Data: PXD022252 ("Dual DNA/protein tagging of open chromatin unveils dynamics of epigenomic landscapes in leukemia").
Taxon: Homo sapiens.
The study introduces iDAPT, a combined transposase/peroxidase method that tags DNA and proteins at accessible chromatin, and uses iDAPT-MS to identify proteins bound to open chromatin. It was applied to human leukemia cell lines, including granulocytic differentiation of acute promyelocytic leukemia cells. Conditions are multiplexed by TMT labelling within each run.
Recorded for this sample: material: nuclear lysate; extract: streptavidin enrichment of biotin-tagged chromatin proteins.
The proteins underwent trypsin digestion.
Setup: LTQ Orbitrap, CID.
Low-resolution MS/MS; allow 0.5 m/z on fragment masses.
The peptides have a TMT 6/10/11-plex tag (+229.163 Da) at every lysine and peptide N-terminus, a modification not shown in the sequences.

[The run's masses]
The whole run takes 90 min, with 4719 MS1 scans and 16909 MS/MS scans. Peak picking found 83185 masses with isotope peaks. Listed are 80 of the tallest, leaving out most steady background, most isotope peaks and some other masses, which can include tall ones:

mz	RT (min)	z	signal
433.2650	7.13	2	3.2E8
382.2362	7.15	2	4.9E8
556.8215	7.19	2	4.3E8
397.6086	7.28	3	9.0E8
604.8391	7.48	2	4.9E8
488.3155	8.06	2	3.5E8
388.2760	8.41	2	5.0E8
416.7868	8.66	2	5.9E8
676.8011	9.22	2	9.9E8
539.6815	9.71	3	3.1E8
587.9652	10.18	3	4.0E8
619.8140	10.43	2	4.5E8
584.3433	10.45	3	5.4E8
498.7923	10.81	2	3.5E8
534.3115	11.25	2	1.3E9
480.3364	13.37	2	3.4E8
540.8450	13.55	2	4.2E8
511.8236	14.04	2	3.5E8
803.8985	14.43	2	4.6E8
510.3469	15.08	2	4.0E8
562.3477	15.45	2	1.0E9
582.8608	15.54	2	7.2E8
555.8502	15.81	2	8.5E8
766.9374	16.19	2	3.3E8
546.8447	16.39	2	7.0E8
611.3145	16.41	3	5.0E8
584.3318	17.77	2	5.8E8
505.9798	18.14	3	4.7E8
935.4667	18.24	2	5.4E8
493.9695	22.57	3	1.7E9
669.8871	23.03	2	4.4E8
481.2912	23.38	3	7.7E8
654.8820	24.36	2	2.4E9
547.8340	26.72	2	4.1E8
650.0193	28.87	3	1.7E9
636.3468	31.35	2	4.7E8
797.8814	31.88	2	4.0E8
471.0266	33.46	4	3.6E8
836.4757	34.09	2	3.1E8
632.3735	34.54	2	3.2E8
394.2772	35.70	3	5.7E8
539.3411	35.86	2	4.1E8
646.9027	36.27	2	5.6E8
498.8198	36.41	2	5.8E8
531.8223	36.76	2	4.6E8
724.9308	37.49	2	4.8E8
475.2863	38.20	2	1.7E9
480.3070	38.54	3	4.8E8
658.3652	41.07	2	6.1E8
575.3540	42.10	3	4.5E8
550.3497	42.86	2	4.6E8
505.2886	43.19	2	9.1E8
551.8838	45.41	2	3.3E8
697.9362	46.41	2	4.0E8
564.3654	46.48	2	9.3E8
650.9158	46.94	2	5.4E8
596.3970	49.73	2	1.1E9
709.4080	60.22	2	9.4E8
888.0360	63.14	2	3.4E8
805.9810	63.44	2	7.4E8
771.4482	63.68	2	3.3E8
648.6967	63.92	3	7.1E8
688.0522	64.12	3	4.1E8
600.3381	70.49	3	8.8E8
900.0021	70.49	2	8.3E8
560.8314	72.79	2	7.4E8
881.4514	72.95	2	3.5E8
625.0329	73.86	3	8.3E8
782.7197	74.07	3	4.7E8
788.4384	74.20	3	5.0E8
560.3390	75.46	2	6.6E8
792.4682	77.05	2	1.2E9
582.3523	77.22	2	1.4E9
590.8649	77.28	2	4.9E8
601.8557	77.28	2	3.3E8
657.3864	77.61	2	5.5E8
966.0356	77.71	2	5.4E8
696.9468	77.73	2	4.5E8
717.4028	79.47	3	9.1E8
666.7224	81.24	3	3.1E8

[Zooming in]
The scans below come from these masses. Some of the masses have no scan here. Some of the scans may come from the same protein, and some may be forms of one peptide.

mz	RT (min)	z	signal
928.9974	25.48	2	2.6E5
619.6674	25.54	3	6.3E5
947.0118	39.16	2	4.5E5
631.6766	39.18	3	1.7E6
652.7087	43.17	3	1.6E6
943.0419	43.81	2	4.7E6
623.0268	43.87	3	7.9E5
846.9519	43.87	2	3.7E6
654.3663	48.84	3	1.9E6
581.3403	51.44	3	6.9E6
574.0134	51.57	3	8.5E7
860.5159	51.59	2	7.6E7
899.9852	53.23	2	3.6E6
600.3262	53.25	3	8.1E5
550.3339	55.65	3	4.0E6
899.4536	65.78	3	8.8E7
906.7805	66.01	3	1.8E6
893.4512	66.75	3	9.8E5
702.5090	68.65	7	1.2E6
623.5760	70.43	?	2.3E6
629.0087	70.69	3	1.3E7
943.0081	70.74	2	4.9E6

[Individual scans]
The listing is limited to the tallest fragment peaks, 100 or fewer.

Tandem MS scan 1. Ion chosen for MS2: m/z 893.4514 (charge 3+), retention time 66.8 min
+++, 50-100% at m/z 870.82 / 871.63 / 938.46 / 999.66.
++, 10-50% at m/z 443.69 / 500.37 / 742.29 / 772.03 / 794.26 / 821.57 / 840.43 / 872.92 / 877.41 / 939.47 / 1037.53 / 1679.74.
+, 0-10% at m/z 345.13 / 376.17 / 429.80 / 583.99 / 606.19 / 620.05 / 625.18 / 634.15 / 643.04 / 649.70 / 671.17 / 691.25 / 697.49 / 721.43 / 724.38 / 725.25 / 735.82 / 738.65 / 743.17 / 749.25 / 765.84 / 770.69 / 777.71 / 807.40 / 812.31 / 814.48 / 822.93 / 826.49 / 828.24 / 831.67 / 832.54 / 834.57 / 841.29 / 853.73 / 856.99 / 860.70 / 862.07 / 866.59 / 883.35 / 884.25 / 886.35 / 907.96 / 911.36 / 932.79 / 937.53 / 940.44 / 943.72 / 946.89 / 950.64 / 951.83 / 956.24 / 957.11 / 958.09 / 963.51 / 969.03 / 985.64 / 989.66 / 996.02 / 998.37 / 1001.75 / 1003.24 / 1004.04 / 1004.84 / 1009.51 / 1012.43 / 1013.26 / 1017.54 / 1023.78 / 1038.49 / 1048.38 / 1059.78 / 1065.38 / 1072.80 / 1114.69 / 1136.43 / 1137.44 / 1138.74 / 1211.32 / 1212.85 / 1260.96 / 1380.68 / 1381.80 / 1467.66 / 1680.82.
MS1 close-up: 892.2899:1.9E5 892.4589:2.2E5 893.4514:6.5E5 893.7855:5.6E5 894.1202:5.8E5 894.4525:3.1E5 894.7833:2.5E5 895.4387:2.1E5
Ions assigned: {"y10+": 938.46, "b13++": 870.82, "b6+": 999.66, "b12++": 821.57, "y10+ isotope": 939.47, "y17++": 840.43, "b5++": 443.69, "y11+": 1037.53, "b11++": 772.03, "b6++": 500.37, "y8+": 742.29, "y17+": 1679.74, "y17+ isotope": 1680.82, "y14+": 1380.68, "b16++": 1004.84, "b4+": 749.25, "b8++": 606.19, "y15+": 1467.66, "b5+": 886.35, "y8+ isotope": 743.17, "b15++": 969.03, "y14+ isotope": 1381.80, "y7+": 671.17, "y11+ isotope": 1038.49}
Top candidate: FNEEHIPDSPFVVPVASPS(-h2o)GDAR, low, 45% / FNEEHIPDSPFVVPVASPSGD(-h2o)AR, very low, 35% / FNEEHIPDSPFVVPVAS(-h2o)PSGDAR, very low, 5%
Localization is not certain.
Protein: Filamin-A (FLNA, P21333)

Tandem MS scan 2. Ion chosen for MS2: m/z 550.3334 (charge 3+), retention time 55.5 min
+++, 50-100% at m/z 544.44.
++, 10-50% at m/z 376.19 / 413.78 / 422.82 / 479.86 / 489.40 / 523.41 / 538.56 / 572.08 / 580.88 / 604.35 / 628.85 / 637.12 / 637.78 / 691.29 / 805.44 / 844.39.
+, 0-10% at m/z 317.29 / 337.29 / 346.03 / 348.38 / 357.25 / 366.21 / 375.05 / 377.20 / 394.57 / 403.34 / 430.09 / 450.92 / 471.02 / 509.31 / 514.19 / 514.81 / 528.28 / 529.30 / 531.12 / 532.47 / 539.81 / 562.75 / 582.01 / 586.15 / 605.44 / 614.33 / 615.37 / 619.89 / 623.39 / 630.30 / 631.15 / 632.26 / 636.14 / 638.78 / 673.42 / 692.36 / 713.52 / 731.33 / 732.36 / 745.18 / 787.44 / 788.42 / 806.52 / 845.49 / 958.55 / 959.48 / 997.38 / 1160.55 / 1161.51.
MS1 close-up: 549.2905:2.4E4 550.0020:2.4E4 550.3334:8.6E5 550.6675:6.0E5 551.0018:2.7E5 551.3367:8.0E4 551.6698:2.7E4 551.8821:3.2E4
Ions assigned: {"precursor-H2O+++": 544.44, "y1+": 376.19, "b10++": 637.78, "b8++": 523.41, "b9++": 580.88, "y2+": 489.40, "b6-H2O++": 413.78, "b10-H2O++ or b10-NH3++": 628.85, "y3+": 604.35, "b6++": 422.82, "b6+": 844.39, "y5+": 805.44, "b7++": 479.86, "y4+": 691.29, "y5-NH3++ or y5-H2O++": 394.57, "b3+": 529.30, "y5++": 403.34, "b5+": 731.33, "y1+ isotope": 377.20, "b4+": 630.30, "b6+ isotope": 845.49, "b5-H2O++": 357.25, "y5-NH3+": 788.42, "y5-H2O+": 787.44, "b5+ isotope": 732.36, "b9+": 1160.55, "b2+": 430.09, "y4+ isotope": 692.36, "y3+ isotope": 605.44, "b8-H2O++": 514.19, "y5+ isotope": 806.52, "b5++": 366.21, "b4+ isotope": 631.15, "b9+ isotope": 1161.51}
Top candidate: SLVTTLNSDLK, high, 99%
Protein: Apolipoprotein B-100 (APOB, P04114)

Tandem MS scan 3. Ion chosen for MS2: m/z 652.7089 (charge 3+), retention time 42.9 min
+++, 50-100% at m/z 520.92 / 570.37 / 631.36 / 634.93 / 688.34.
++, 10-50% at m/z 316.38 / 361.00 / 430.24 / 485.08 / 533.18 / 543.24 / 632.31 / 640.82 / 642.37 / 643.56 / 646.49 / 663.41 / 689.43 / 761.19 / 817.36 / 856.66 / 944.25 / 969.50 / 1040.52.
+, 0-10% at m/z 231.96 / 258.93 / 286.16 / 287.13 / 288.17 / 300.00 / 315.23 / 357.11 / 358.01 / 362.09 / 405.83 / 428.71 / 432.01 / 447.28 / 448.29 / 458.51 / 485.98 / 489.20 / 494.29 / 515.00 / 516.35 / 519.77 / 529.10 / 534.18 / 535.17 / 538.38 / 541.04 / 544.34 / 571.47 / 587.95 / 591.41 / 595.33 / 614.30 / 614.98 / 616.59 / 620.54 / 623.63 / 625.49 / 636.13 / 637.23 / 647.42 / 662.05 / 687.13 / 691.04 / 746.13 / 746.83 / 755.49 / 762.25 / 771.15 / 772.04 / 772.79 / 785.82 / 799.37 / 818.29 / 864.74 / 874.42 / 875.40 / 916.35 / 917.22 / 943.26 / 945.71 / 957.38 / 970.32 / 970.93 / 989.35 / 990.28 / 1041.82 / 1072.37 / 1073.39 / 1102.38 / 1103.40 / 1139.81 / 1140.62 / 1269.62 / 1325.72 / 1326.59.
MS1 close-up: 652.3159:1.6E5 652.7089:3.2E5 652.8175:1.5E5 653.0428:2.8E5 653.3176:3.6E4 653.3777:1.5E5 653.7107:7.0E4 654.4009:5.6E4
Ions assigned: {"b12++": 634.93, "b11++": 570.37, "y4+": 631.36, "b10++": 520.92, "y5+": 688.34, "b13++": 663.41, "y4+ isotope": 632.31, "y4++": 316.38, "b10+": 1040.52, "b9++ or y8-H2O++": 485.08, "y5+ isotope": 689.43, "b9+": 969.50, "y6+": 817.36, "b2+": 430.24, "b8++": 428.71, "y6+ isotope": 818.29, "b13+": 1325.72, "y4-NH3+": 614.30, "b9+ isotope": 970.32, "y2+": 447.28, "y8++": 494.29, "b13+ isotope": 1326.59}
Top candidate: EAGAGGLAIAVEGPSKA, high, 99%
Protein: Filamin-A (FLNA, P21333)

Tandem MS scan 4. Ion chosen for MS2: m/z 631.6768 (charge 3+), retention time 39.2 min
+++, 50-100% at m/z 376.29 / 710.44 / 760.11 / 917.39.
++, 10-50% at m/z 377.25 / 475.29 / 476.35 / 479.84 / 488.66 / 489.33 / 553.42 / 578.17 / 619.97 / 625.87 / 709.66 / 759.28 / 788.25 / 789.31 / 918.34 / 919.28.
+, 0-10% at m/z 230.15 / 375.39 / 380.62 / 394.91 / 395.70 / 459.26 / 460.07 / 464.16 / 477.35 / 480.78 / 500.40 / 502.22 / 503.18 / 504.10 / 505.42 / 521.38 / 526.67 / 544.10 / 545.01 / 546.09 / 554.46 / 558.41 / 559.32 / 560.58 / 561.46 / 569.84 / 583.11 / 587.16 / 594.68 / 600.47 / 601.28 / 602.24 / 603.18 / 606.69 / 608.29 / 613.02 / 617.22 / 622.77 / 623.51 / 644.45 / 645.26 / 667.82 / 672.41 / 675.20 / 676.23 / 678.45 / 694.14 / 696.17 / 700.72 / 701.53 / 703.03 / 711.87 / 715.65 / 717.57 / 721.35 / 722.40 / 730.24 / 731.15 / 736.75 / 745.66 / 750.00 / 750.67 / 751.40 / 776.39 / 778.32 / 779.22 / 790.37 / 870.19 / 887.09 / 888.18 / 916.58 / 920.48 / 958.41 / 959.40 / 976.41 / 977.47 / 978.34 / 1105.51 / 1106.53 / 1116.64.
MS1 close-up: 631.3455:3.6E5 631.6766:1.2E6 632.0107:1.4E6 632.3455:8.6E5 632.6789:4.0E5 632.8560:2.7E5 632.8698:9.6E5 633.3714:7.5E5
Ions assigned: {"y1+": 376.29, "b7+": 917.39, "y2+": 475.29, "y7++": 488.66, "b7+ isotope": 918.34, "b13++": 759.28, "b12++": 709.66, "y7-H2O++": 479.84, "y8++": 553.42, "y2+ isotope": 476.35, "y1+ isotope": 377.25, "precursor-H2O+++": 625.87, "b7++": 459.26, "y4+": 721.35, "y7+": 976.41, "b5+": 675.20, "y7+ isotope": 977.47, "y4+ isotope": 722.40, "y8+": 1105.51, "b2+": 464.16, "b5+ isotope": 676.23, "y5+": 778.32, "y8+ isotope": 1106.53}
Top candidate: AYGPGIEPTGN(deam)MVK, high, 98%
Protein: Filamin-A (FLNA, P21333)

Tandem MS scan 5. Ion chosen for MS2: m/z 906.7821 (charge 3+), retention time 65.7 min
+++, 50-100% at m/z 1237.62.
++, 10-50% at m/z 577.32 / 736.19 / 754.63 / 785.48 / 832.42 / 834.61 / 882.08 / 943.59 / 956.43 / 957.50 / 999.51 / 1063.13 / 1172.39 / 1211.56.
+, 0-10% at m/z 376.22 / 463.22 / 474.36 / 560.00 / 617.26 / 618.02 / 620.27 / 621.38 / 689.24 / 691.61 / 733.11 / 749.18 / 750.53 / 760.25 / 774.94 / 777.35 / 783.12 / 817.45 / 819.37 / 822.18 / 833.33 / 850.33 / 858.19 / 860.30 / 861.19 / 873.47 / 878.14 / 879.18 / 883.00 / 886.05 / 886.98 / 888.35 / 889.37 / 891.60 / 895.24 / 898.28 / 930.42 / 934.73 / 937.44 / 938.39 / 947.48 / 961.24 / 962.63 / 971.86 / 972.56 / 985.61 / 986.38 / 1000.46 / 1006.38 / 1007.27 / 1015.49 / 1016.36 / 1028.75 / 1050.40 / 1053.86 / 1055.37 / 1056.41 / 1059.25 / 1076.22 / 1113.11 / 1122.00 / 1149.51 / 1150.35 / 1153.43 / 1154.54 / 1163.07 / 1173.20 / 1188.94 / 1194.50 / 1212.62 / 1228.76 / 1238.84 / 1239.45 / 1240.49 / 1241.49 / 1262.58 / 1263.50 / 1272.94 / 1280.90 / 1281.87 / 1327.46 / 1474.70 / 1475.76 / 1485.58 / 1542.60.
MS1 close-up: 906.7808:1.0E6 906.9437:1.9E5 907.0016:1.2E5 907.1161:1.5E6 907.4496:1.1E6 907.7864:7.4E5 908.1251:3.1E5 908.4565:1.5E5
Ions assigned: {"b13++": 882.08, "y10+": 956.43, "b12++": 832.42, "b6+": 999.51, "y10+ isotope": 957.50, "y17++": 860.30, "b6+ isotope": 1000.46, "y19++": 985.61, "b3+": 620.27, "y7+": 689.24, "y8+": 760.25}
Top candidate: FNEEHIPDSPFVVPVASPSGDAR, carrying a sodium ion in place of a proton (+21.982 Da) at an undetermined site, fairly high, 90%
Protein: Filamin-A (FLNA, P21333)

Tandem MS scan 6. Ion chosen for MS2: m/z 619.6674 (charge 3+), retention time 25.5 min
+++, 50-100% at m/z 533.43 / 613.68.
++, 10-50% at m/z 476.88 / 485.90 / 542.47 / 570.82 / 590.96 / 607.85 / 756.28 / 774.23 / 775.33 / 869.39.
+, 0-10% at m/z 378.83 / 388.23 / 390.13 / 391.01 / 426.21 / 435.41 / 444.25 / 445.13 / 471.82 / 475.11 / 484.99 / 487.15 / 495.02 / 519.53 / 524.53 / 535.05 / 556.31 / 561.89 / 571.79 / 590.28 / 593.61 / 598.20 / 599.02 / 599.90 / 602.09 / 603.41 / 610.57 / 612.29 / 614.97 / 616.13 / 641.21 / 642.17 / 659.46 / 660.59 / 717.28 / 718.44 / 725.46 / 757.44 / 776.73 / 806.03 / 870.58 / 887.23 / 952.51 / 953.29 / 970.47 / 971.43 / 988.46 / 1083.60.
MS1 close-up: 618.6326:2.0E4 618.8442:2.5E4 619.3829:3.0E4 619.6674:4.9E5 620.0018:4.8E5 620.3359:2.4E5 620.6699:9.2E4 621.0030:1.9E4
Ions assigned: {"precursor-H2O+++": 613.68, "b9-H2O++": 533.43, "y7+": 774.23, "b8++ or y9-H2O++": 485.90, "b10++": 570.82, "b8-H2O++": 476.88, "b6+ or y7-H2O+": 756.28, "y7+ isotope": 775.33, "b9++ or y10-H2O++": 542.47, "y11-H2O++": 590.96, "b7+": 869.39, "y6+": 717.28, "b6++ or y7-H2O++": 378.83, "b10-H2O++": 561.89, "b8+": 970.47, "y3+": 390.13, "b7+ isotope": 870.58, "b11-H2O++": 612.29, "b8-H2O+": 952.51, "y5-H2O+": 598.20, "y11++": 599.90, "y8++": 444.25, "b9+": 1083.60, "y9+": 988.46, "b13-H2O++": 725.46, "y6+ isotope": 718.44, "y3+ isotope": 391.01}
Top candidate: ASSPSPLTIGTPESQR, high, 99%
Protein: mRNA-decapping enzyme 1A (DCP1A, Q9NPI6)

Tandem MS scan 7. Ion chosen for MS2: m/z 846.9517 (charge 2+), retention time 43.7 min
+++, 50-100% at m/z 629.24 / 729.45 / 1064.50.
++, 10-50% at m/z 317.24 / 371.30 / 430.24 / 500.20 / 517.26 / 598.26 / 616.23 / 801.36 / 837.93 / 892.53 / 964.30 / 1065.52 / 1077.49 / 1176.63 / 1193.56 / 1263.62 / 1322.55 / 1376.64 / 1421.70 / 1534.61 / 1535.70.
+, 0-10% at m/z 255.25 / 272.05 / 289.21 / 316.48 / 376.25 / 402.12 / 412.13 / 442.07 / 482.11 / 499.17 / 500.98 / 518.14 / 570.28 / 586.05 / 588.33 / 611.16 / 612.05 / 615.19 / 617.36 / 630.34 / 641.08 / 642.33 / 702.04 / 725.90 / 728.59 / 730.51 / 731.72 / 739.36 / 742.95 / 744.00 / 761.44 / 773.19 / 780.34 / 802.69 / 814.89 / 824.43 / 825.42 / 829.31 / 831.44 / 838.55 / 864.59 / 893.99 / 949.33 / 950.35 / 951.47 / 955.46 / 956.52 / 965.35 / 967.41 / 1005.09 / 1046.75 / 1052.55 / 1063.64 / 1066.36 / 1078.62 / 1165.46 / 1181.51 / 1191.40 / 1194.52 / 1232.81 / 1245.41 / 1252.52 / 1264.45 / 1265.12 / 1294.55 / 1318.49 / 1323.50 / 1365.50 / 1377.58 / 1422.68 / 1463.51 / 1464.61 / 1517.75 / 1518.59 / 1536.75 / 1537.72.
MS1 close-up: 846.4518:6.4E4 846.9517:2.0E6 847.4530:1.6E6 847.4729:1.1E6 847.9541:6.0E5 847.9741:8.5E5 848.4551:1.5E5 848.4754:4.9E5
Ions assigned: {"b8+": 1064.50, "y5+": 629.24, "b5+": 729.45, "y8+": 964.30, "y9+": 1077.49, "b10+": 1322.55, "y11+": 1263.62, "b11+": 1421.70, "b6+": 892.53, "y7+": 801.36, "b4+": 616.23, "y3+": 371.30, "b3+": 517.26, "b9+": 1193.56, "y4+": 500.20, "y10+": 1176.63, "precursor-H2O++": 837.93, "b2+": 430.24, "b1+": 317.24, "y12+": 1376.64, "b4-H2O+": 598.26, "b8+ isotope": 1065.52, "b10+ isotope": 1323.50, "y5+ isotope": 630.34, "b11+ isotope": 1422.68, "a1+": 289.21, "y9+ isotope": 1078.62, "a4+": 588.33, "y2+": 272.05, "b5+ isotope": 730.51, "b3-H2O+": 499.17, "y8+ isotope": 965.35, "y12+ isotope": 1377.58, "b4+ isotope": 617.36, "b2-H2O+": 412.13, "b9+ isotope": 1194.52, "y11+ isotope": 1264.45, "b3+ isotope": 518.14}
Top candidate: SISVLYGDEEVPR, high, 99%
Protein: Filamin-A (FLNA, P21333)

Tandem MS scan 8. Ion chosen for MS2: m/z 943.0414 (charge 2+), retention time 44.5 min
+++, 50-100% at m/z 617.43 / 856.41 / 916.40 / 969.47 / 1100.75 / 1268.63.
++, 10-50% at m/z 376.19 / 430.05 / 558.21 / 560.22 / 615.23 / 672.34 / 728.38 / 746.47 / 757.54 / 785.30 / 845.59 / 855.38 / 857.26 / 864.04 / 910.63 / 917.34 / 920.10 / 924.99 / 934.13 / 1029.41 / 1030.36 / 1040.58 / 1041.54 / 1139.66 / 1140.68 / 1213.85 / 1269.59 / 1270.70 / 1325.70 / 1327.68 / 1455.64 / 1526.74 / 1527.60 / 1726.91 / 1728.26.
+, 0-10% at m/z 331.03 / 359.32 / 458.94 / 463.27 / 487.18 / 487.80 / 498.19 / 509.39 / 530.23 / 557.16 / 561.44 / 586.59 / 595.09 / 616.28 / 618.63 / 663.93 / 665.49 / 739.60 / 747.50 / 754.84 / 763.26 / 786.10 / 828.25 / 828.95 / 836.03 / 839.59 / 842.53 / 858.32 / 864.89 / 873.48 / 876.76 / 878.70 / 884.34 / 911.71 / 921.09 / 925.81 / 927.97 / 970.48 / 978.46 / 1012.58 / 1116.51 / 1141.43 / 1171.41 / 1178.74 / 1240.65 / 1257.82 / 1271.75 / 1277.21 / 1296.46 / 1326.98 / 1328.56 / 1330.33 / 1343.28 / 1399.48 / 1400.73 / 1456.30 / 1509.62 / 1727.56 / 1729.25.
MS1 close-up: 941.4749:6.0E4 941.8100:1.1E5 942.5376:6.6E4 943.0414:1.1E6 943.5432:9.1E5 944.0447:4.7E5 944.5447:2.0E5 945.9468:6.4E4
Against scan 3, this peptide measures about 71.04 Da lighter. Recurring here: that scan's b2+, b9+, b10+ and b13+. Moved by the same mass: scan 3's y2+ to 376.19 (y1+ here), y4+ to 560.22 (y3+ here), y5+ to 617.43 (y4+ here), y6+ to 746.47 (y5+ here).
Ions assigned: {"y4+": 617.43, "b9+": 969.47, "b12+": 1268.63, "y7+": 916.40, "b8+": 856.41, "y9+": 1100.75, "b10+": 1040.58, "y5+": 746.47, "y6+": 845.59, "y8+": 1029.41, "b11+": 1139.66, "b7+": 785.30, "y3+": 560.22, "b6+": 672.34, "b12+ isotope": 1269.59, "b5+": 615.23, "precursor-H2O++": 934.13, "y7+ isotope": 917.34, "b4+": 558.21, "y15+": 1526.74, "y5-H2O+ or y14++": 728.38, "a7+": 757.54, "b13+": 1325.70, "y1+": 376.19, "b8+ isotope": 857.26, "y12+": 1327.68, "y14+": 1455.64, "b11+ isotope": 1140.68, "y10+": 1213.85, "y8+ isotope": 1030.36, "b2+": 430.05, "y15+ isotope": 1527.60, "b10+ isotope": 1041.54, "y5+ isotope": 747.50, "b9+ isotope": 970.48, "a4+": 530.23, "a1+": 331.03, "y12+ isotope": 1328.56, "b3+": 487.18, "y2+": 463.27, "a12+": 1240.65, "b5+ isotope": 616.28}
Top candidate: EAGAGGLAIAVEGPSK, high, 99%
Protein: Filamin-A (FLNA, P21333)

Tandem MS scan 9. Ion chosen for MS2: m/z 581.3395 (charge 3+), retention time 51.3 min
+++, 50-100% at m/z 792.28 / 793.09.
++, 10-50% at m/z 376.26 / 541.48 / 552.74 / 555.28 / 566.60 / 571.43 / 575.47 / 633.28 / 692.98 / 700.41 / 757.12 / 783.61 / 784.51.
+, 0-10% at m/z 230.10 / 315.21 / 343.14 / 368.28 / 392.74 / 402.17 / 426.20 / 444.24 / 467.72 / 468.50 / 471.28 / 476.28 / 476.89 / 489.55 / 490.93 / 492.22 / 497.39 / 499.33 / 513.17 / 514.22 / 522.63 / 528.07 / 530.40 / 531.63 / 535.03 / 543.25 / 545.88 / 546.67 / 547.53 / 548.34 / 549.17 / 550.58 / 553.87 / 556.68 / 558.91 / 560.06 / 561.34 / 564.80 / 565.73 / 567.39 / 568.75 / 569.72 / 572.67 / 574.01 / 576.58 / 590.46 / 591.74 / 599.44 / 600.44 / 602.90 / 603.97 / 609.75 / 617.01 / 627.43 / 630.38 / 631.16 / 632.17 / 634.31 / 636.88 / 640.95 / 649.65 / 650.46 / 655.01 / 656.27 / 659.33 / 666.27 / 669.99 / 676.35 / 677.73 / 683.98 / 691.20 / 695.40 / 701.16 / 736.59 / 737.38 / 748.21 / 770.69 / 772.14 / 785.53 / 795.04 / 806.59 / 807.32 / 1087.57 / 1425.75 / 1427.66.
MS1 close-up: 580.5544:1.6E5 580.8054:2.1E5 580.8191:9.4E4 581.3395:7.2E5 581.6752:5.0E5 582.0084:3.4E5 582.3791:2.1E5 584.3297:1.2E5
Ions assigned: {"precursor-H2O+++": 575.47, "b8++": 555.28, "y11++": 700.41, "y4+": 633.28, "y1+": 376.26, "b11++": 683.98, "b1+": 343.14, "b10++": 627.43, "y4+ isotope": 634.31, "y8++": 556.68, "y7++": 513.17, "a1+": 315.21, "y9++": 600.44}
Top candidate: LTVSSLQESGLK with a sodium ion in place of a proton (+21.982 Da); the site is not settled, fairly high, 90%
Protein: Filamin-A (FLNA, P21333)

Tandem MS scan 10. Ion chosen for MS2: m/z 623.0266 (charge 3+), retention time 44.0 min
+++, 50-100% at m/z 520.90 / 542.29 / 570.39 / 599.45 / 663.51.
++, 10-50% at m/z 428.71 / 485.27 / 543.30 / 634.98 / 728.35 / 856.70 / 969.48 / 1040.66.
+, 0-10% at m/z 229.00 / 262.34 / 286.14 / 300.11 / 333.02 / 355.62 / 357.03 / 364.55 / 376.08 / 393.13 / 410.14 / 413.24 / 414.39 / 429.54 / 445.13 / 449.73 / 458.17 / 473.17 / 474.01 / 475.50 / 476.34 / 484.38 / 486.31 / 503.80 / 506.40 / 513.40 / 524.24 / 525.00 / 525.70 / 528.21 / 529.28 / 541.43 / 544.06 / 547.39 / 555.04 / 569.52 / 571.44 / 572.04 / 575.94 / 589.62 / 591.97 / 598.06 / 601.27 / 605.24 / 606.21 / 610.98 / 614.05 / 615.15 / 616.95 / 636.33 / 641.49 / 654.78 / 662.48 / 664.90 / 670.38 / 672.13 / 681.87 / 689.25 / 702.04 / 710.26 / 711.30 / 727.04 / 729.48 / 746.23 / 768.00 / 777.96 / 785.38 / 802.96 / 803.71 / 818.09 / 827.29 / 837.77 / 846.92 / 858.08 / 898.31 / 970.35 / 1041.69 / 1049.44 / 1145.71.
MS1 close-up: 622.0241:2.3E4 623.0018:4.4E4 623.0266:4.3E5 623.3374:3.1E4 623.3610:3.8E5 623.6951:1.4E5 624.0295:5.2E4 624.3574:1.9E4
Relative to scan 8, the neutral mass is about 18.01 Da lighter. Recurring here: scan 8's b7+, b8+, b9+ and b10+. Moved by the same mass: scan 8's y3+ to 542.29, y4+ to 599.45, y5+ to 728.35, y6+ to 827.29.
Ions assigned: {"b10++": 520.90, "b11++": 570.39, "y3+": 542.29, "y4+": 599.45, "b13++": 663.51, "b9++": 485.27, "b12++": 634.98, "b9+": 969.48, "y5+": 728.35, "b8+": 856.70, "y3+ isotope": 543.30, "b8++": 428.71, "b10+": 1040.66, "b9+ isotope": 970.35, "y5+ isotope": 729.48, "y6+": 827.29, "b7+": 785.38, "y7++": 449.73, "b10+ isotope": 1041.69, "y3-H2O+": 524.24}
Top candidate: EAGAGGLAIAVEGPS(-h2o)K, fairly high, 90%
Protein: Filamin-A (FLNA, P21333)

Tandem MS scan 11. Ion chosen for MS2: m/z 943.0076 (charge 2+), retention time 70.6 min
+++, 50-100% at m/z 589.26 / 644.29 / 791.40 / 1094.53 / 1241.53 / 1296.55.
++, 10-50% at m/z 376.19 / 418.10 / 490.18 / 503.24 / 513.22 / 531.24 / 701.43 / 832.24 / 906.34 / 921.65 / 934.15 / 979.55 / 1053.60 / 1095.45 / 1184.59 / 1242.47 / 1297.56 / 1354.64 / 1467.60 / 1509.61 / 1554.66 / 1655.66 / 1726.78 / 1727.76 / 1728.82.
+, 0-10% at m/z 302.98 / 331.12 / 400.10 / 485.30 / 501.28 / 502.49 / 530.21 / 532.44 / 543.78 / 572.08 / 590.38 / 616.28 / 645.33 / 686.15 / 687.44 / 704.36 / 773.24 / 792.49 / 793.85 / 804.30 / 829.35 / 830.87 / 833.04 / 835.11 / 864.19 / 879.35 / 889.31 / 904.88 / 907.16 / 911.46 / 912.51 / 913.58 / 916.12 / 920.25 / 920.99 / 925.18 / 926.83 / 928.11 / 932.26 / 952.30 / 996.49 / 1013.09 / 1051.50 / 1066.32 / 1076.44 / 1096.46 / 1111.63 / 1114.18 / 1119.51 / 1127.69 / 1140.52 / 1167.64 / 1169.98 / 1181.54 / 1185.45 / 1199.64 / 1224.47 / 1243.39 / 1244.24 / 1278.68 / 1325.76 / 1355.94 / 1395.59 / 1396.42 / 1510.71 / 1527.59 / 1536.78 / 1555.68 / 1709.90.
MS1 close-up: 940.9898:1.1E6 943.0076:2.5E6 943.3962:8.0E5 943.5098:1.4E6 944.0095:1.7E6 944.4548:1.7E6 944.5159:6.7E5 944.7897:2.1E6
Ions assigned: {"y9+": 1241.53, "y5+": 791.40, "b8+": 1094.53, "b10+": 1296.55, "y3+": 589.26, "b4+": 644.29, "b3+": 531.24, "y10+": 1354.64, "y7+": 1053.60, "y12+": 1554.66, "precursor-H2O++": 934.15, "b8+ isotope": 1095.45, "y6+": 906.34, "y9+ isotope": 1242.47, "b5+": 701.43, "a3+": 503.24, "b10+ isotope": 1297.56, "y8+": 1184.59, "b2+": 418.10, "b12+": 1509.61, "y2+": 490.18, "y1+": 376.19, "y11+": 1467.60, "b7+": 979.55, "b3-H2O+": 513.22, "b11+": 1395.59, "b9+": 1181.54, "b1+": 331.12, "b12+ isotope": 1510.71, "y9-NH3+": 1224.47, "a4+": 616.28, "b11+ isotope": 1396.42, "y3+ isotope": 590.38, "y8+ isotope": 1185.45, "y12-H2O+": 1536.78, "b4+ isotope": 645.33, "y5+ isotope": 792.49, "b2-H2O+": 400.10, "y12+ isotope": 1555.68, "y4+": 704.36, "y6+ isotope": 907.16, "y6-NH3+": 889.31, "b8-H2O+": 1076.44, "b10-H2O+": 1278.68}
Top candidate: TSLIGMFDSDVNK, high, 99%
Protein: Mismatch repair endonuclease PMS2 (PMS2, P54278)

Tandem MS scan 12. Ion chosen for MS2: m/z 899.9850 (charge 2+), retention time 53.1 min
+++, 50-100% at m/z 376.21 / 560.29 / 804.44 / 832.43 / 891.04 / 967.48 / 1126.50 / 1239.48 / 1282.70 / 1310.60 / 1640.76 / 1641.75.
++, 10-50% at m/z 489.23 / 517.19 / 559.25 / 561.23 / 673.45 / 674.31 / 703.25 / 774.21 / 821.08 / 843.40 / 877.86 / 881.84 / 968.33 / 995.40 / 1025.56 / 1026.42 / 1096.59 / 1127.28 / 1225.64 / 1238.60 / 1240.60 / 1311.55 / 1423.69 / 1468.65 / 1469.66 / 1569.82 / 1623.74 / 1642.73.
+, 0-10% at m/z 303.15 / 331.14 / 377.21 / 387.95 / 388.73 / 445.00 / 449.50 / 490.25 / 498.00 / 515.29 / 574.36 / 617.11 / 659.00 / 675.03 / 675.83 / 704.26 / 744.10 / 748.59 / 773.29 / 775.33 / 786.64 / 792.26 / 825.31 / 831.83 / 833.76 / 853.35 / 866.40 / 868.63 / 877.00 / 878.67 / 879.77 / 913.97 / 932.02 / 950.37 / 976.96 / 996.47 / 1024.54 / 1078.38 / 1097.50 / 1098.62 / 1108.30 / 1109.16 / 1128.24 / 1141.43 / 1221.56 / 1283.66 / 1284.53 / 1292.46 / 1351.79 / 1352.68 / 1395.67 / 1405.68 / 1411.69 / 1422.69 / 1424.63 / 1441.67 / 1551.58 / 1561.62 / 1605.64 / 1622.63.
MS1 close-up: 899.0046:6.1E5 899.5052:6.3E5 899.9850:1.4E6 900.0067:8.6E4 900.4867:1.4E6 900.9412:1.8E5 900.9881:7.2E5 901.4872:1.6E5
Ions assigned: {"b10+": 1310.60, "b9+": 1239.48, "precursor-H2O++": 891.04, "y3+": 560.29, "y9+": 1282.70, "b6+": 832.43, "y1+": 376.21, "y6+": 967.48, "b8+": 1126.50, "y5+": 804.44, "a3+ or y2+": 489.23, "b7+": 995.40, "b5+": 703.25, "b11+": 1423.69, "y11+": 1468.65, "y7+": 1096.59, "y4+": 673.45, "b3+": 517.19, "b9+ isotope": 1240.60, "y8+": 1225.64, "y3+ isotope": 561.23, "b10+ isotope": 1311.55, "y4+ isotope": 674.31, "y11+ isotope": 1469.66, "y6+ isotope": 968.33, "b1+": 331.14, "b11+ isotope": 1424.63, "y7+ isotope": 1097.50, "b7+ isotope": 996.47, "y9+ isotope": 1283.66, "y1+ isotope": 377.21, "b4+": 574.36, "a1+": 303.15, "b5+ isotope": 704.26, "b11-H2O+": 1405.68, "b10-H2O+": 1292.46, "b9-H2O+": 1221.56, "a11+": 1395.67, "y10+": 1411.69}
Top candidate: TGEGEEYMLALK, high, 99%
Protein: DNA-directed RNA polymerase III subunit RPC7 (POLR3G, O15318)

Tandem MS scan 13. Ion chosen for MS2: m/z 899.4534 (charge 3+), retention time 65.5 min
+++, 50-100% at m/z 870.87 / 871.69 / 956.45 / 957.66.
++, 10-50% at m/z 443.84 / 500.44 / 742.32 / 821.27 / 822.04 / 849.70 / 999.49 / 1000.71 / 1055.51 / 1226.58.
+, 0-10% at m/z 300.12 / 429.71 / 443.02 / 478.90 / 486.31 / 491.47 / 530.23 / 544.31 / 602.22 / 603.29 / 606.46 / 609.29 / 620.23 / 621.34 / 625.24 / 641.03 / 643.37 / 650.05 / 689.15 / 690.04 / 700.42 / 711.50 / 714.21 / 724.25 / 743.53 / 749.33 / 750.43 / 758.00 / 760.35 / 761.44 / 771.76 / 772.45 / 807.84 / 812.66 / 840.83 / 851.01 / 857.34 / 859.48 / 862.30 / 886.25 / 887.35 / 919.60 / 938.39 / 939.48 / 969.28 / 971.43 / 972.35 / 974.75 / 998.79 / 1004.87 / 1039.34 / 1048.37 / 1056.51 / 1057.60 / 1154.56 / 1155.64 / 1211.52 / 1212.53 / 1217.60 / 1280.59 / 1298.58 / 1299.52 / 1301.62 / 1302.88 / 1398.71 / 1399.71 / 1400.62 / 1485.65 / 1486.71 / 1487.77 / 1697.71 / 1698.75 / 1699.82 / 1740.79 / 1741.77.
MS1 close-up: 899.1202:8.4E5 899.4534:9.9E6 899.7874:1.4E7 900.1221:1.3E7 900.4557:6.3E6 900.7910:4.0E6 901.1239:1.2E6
Compared with scan 5, this peptide measures about 21.99 Da lighter. Shared peaks include scan 5's b3+, b6+, y7+, y8+ and y10+. Shifted by that mass, divided by the ion's charge: that scan's b12++ to 821.27, b13++ to 870.87, y17++ to 849.70.
Ions assigned: {"y10+": 956.45, "b13++": 870.87, "b6+": 999.49, "y17++": 849.70, "b12++": 821.27, "b5++": 443.84, "y11+": 1055.51, "b21++": 1226.58, "b6++": 500.44, "y8-H2O+": 742.32, "b16++": 1004.87, "y11+ isotope": 1056.51, "b8++": 606.46, "b5+": 886.25, "b4+": 749.33, "y8+": 760.35, "y17+": 1697.71, "b11++": 771.76, "y14+": 1398.71, "y6+": 602.22, "y7+": 689.15, "y12+": 1154.56, "b3+": 620.23, "y15+": 1485.65, "y14+ isotope": 1399.71, "y10++": 478.90, "y15+ isotope": 1486.71, "b13+ isotope": 1741.77, "y12+ isotope": 1155.64, "y8+ isotope": 761.44, "b13+": 1740.79, "b4+ isotope": 750.43, "b9+": 1298.58, "y9+": 859.48, "b9+ isotope": 1299.52, "y6+ isotope": 603.29, "b3+ isotope": 621.34, "y13+": 1301.62}
Top candidate: FNEEHIPDSPFVVPVASPSGDAR, high, 99%
Protein: Filamin-A (FLNA, P21333)

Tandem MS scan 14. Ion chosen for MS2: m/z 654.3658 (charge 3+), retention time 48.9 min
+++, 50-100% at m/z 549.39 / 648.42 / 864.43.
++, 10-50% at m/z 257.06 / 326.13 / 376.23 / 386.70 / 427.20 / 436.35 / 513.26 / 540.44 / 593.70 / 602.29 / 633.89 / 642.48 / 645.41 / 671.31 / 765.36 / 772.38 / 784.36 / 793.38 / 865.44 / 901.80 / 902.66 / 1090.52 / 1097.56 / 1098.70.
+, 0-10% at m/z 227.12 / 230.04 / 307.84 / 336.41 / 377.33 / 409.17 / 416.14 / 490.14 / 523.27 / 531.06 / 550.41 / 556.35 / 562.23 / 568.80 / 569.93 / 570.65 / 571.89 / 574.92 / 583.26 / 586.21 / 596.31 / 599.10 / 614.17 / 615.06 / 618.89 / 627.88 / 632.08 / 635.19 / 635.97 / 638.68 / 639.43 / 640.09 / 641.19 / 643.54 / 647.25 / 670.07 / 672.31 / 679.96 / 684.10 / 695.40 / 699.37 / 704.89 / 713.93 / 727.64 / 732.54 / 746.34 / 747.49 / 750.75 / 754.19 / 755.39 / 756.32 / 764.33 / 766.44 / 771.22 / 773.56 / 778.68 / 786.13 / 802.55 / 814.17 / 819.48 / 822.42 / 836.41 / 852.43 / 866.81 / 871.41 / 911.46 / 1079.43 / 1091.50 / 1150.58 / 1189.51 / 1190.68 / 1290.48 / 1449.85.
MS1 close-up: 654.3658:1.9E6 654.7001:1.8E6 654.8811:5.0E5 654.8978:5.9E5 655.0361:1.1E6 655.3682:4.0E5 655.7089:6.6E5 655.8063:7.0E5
Ions assigned: {"b5+": 864.43, "precursor-H2O+++": 648.42, "y8++": 549.39, "y1+": 376.23, "b4+": 765.36, "b5+ isotope": 865.44, "y2+": 513.26, "y5+": 772.38, "y4+": 671.31, "y6++": 436.35, "y8+": 1097.56, "b7+": 1090.52, "y5++": 386.70, "y2++": 257.06, "y6-H2O++": 427.20, "y8-H2O++": 540.44, "b3+": 602.29, "y8+ isotope": 1098.70, "b12++": 793.38, "b12-H2O++": 784.36, "y1+ isotope": 377.33, "y9++": 599.10, "b7+ isotope": 1091.50, "b4+ isotope": 766.44, "y6+": 871.41, "b8+": 1189.51, "b2+": 416.14, "y4+ isotope": 672.31, "a5+": 836.41, "b8+ isotope": 1190.68, "y3-H2O+": 596.31}
Top candidate: SVWYVPEVTGTHK, high, 99%
Protein: Filamin-A (FLNA, P21333)

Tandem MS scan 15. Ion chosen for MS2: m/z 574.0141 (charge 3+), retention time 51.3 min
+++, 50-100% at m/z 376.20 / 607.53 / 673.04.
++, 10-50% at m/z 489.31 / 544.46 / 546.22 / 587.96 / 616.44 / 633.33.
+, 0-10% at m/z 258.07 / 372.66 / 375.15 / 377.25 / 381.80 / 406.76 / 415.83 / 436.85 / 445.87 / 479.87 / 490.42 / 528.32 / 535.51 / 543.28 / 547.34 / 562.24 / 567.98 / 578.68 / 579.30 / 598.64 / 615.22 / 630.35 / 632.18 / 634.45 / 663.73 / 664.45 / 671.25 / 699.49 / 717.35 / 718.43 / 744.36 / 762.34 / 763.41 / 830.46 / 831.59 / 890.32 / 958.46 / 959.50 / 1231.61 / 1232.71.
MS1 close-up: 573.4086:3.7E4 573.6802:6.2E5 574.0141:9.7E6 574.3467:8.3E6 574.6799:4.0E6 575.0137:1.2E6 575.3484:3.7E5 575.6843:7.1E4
Relative to scan 9, the neutral mass is about 21.98 Da lighter. The peaks in common include scan 9's y1+ and y4+. Moved by the same mass, divided by the ion's charge: scan 9's b8++ to 544.46, b10++ to 616.44, b11++ to 673.04.
Ions assigned: {"b11++": 673.04, "b10-H2O++": 607.53, "y1+": 376.20, "b8++": 544.46, "b10++": 616.44, "b9++": 587.96, "y2+": 489.31, "y3+ or y8++": 546.22, "y4+": 633.33, "b6+": 830.46, "b6-H2O++": 406.76, "precursor-H2O+++": 567.98, "b6++": 415.83, "y1+ isotope": 377.25, "y5+": 762.34, "b3+": 543.28, "b7+": 958.46, "b7++": 479.87, "b5+": 717.35, "y6-H2O++": 436.85, "y2+ isotope": 490.42, "y6++": 445.87, "b11-H2O++": 663.73, "y4+ isotope": 634.45, "y5-H2O+": 744.36, "b9-H2O++": 578.68, "b4+": 630.35, "y5++": 381.80, "b6+ isotope": 831.59, "b7+ isotope": 959.50, "y5+ isotope": 763.41, "b10+": 1231.61, "b10+ isotope": 1232.71, "b5+ isotope": 718.43}
Top candidate: LTVSSLQESGLK, high, 99%
Protein: Filamin-A (FLNA, P21333)

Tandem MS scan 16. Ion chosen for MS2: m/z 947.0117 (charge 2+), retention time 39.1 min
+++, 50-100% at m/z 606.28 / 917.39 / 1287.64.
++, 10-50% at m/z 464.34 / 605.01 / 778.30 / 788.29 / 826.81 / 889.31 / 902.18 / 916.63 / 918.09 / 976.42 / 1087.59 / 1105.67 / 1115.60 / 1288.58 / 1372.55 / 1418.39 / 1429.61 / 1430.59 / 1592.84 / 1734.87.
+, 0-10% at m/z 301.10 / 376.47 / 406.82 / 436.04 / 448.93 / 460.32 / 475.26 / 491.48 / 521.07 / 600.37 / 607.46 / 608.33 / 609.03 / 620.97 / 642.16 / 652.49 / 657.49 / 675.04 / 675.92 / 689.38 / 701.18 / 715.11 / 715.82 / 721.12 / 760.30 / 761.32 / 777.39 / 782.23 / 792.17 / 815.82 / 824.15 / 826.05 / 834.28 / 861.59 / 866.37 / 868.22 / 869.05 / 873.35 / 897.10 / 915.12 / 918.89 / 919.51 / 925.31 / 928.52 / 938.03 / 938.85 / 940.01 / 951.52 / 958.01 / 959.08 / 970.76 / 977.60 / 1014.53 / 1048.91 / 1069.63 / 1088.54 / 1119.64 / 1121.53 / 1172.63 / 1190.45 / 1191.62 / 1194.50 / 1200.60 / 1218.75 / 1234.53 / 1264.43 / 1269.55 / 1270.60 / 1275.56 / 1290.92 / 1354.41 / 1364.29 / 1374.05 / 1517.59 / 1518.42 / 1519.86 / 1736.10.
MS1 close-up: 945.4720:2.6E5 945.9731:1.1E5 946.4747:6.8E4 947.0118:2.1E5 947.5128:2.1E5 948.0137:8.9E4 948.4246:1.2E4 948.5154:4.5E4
The same neutral mass as scan 4, at another charge and at about the same time. Recurring here: that scan's b2+, b7+, y2+, y5+, y7+ and y8+.
Ions assigned: {"b11+": 1287.64, "y3+": 606.28, "b7+": 917.39, "y7+": 976.42, "b6+": 788.29, "b11+ isotope": 1288.58, "y8+": 1105.67, "b2+": 464.34, "a7+": 889.31, "y5+": 778.30, "y11+": 1372.55, "b9+": 1115.60, "y13+": 1592.84, "y12+": 1429.61, "y12+ isotope": 1430.59, "a9+ or y8-H2O+": 1087.59, "b12+": 1418.39, "b13+": 1517.59, "b10+": 1172.63, "y3+ isotope": 607.46, "b3+": 521.07, "y9+": 1218.75, "y7+ isotope": 977.60, "a2+": 436.04, "y2+": 475.26, "b13+ isotope": 1518.42, "y10+": 1275.56, "b1+": 301.10, "y5-NH3+": 761.32, "b8+": 1014.53, "b4-H2O+": 600.37, "b11-NH3+": 1270.60, "y9-H2O+": 1200.60, "b11-H2O+": 1269.55}
Top candidate: AYGPGIEPTGN(deam)MVK, high, 99%
Protein: Filamin-A (FLNA, P21333)

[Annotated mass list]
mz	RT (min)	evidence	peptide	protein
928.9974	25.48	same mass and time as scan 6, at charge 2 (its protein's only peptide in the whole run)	ASSPSPLTIGTPESQR	DCP1A (rests on one peptide)
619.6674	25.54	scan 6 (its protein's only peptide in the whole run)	ASSPSPLTIGTPESQR	DCP1A (rests on one peptide)
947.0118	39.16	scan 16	AYGPGIEPTGN(deam)MVK	FLNA
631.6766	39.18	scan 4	AYGPGIEPTGN(deam)MVK	FLNA
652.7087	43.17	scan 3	EAGAGGLAIAVEGPSKA	FLNA
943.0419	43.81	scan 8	EAGAGGLAIAVEGPSK	FLNA
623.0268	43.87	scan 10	EAGAGGLAIAVEGPS(-h2o)K	FLNA
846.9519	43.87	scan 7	SISVLYGDEEVPR	FLNA
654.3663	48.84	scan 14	SVWYVPEVTGTHK	FLNA
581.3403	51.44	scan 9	LTVSSLQESGLK plus a sodium ion in place of a proton (+21.982 Da), site not determined	FLNA
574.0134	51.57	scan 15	LTVSSLQESGLK	FLNA
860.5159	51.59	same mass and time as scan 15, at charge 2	LTVSSLQESGLK	FLNA
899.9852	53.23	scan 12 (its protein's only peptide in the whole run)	TGEGEEYMLALK	POLR3G (rests on one peptide)
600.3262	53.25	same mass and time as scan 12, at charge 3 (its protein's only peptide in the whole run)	TGEGEEYMLALK	POLR3G (rests on one peptide)
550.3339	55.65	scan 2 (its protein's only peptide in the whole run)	SLVTTLNSDLK	APOB (rests on one peptide)
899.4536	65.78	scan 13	FNEEHIPDSPFVVPVASPSGDAR	FLNA
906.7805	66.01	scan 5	FNEEHIPDSPFVVPVASPSGDAR plus a sodium ion in place of a proton (+21.982 Da), site not determined	FLNA
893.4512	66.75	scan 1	FNEEHIPDSPFVVPVASPS(-h2o)GDAR (site uncertain)	FLNA
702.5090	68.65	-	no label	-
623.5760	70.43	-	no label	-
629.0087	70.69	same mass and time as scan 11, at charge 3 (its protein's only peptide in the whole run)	TSLIGMFDSDVNK	PMS2 (rests on one peptide)
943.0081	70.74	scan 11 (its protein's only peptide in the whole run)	TSLIGMFDSDVNK	PMS2 (rests on one peptide)

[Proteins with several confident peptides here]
- Scans 1, 3, 4, 5, 7, 8, 9, 10, 13, 14, 15 and 16: 7 peptides of Filamin-A (FLNA, P21333). These scans cover residues 286-299, 343-355, 1520-1532, 2265-2281, 2311-2333 and 2335-2346 of its 2647 residues.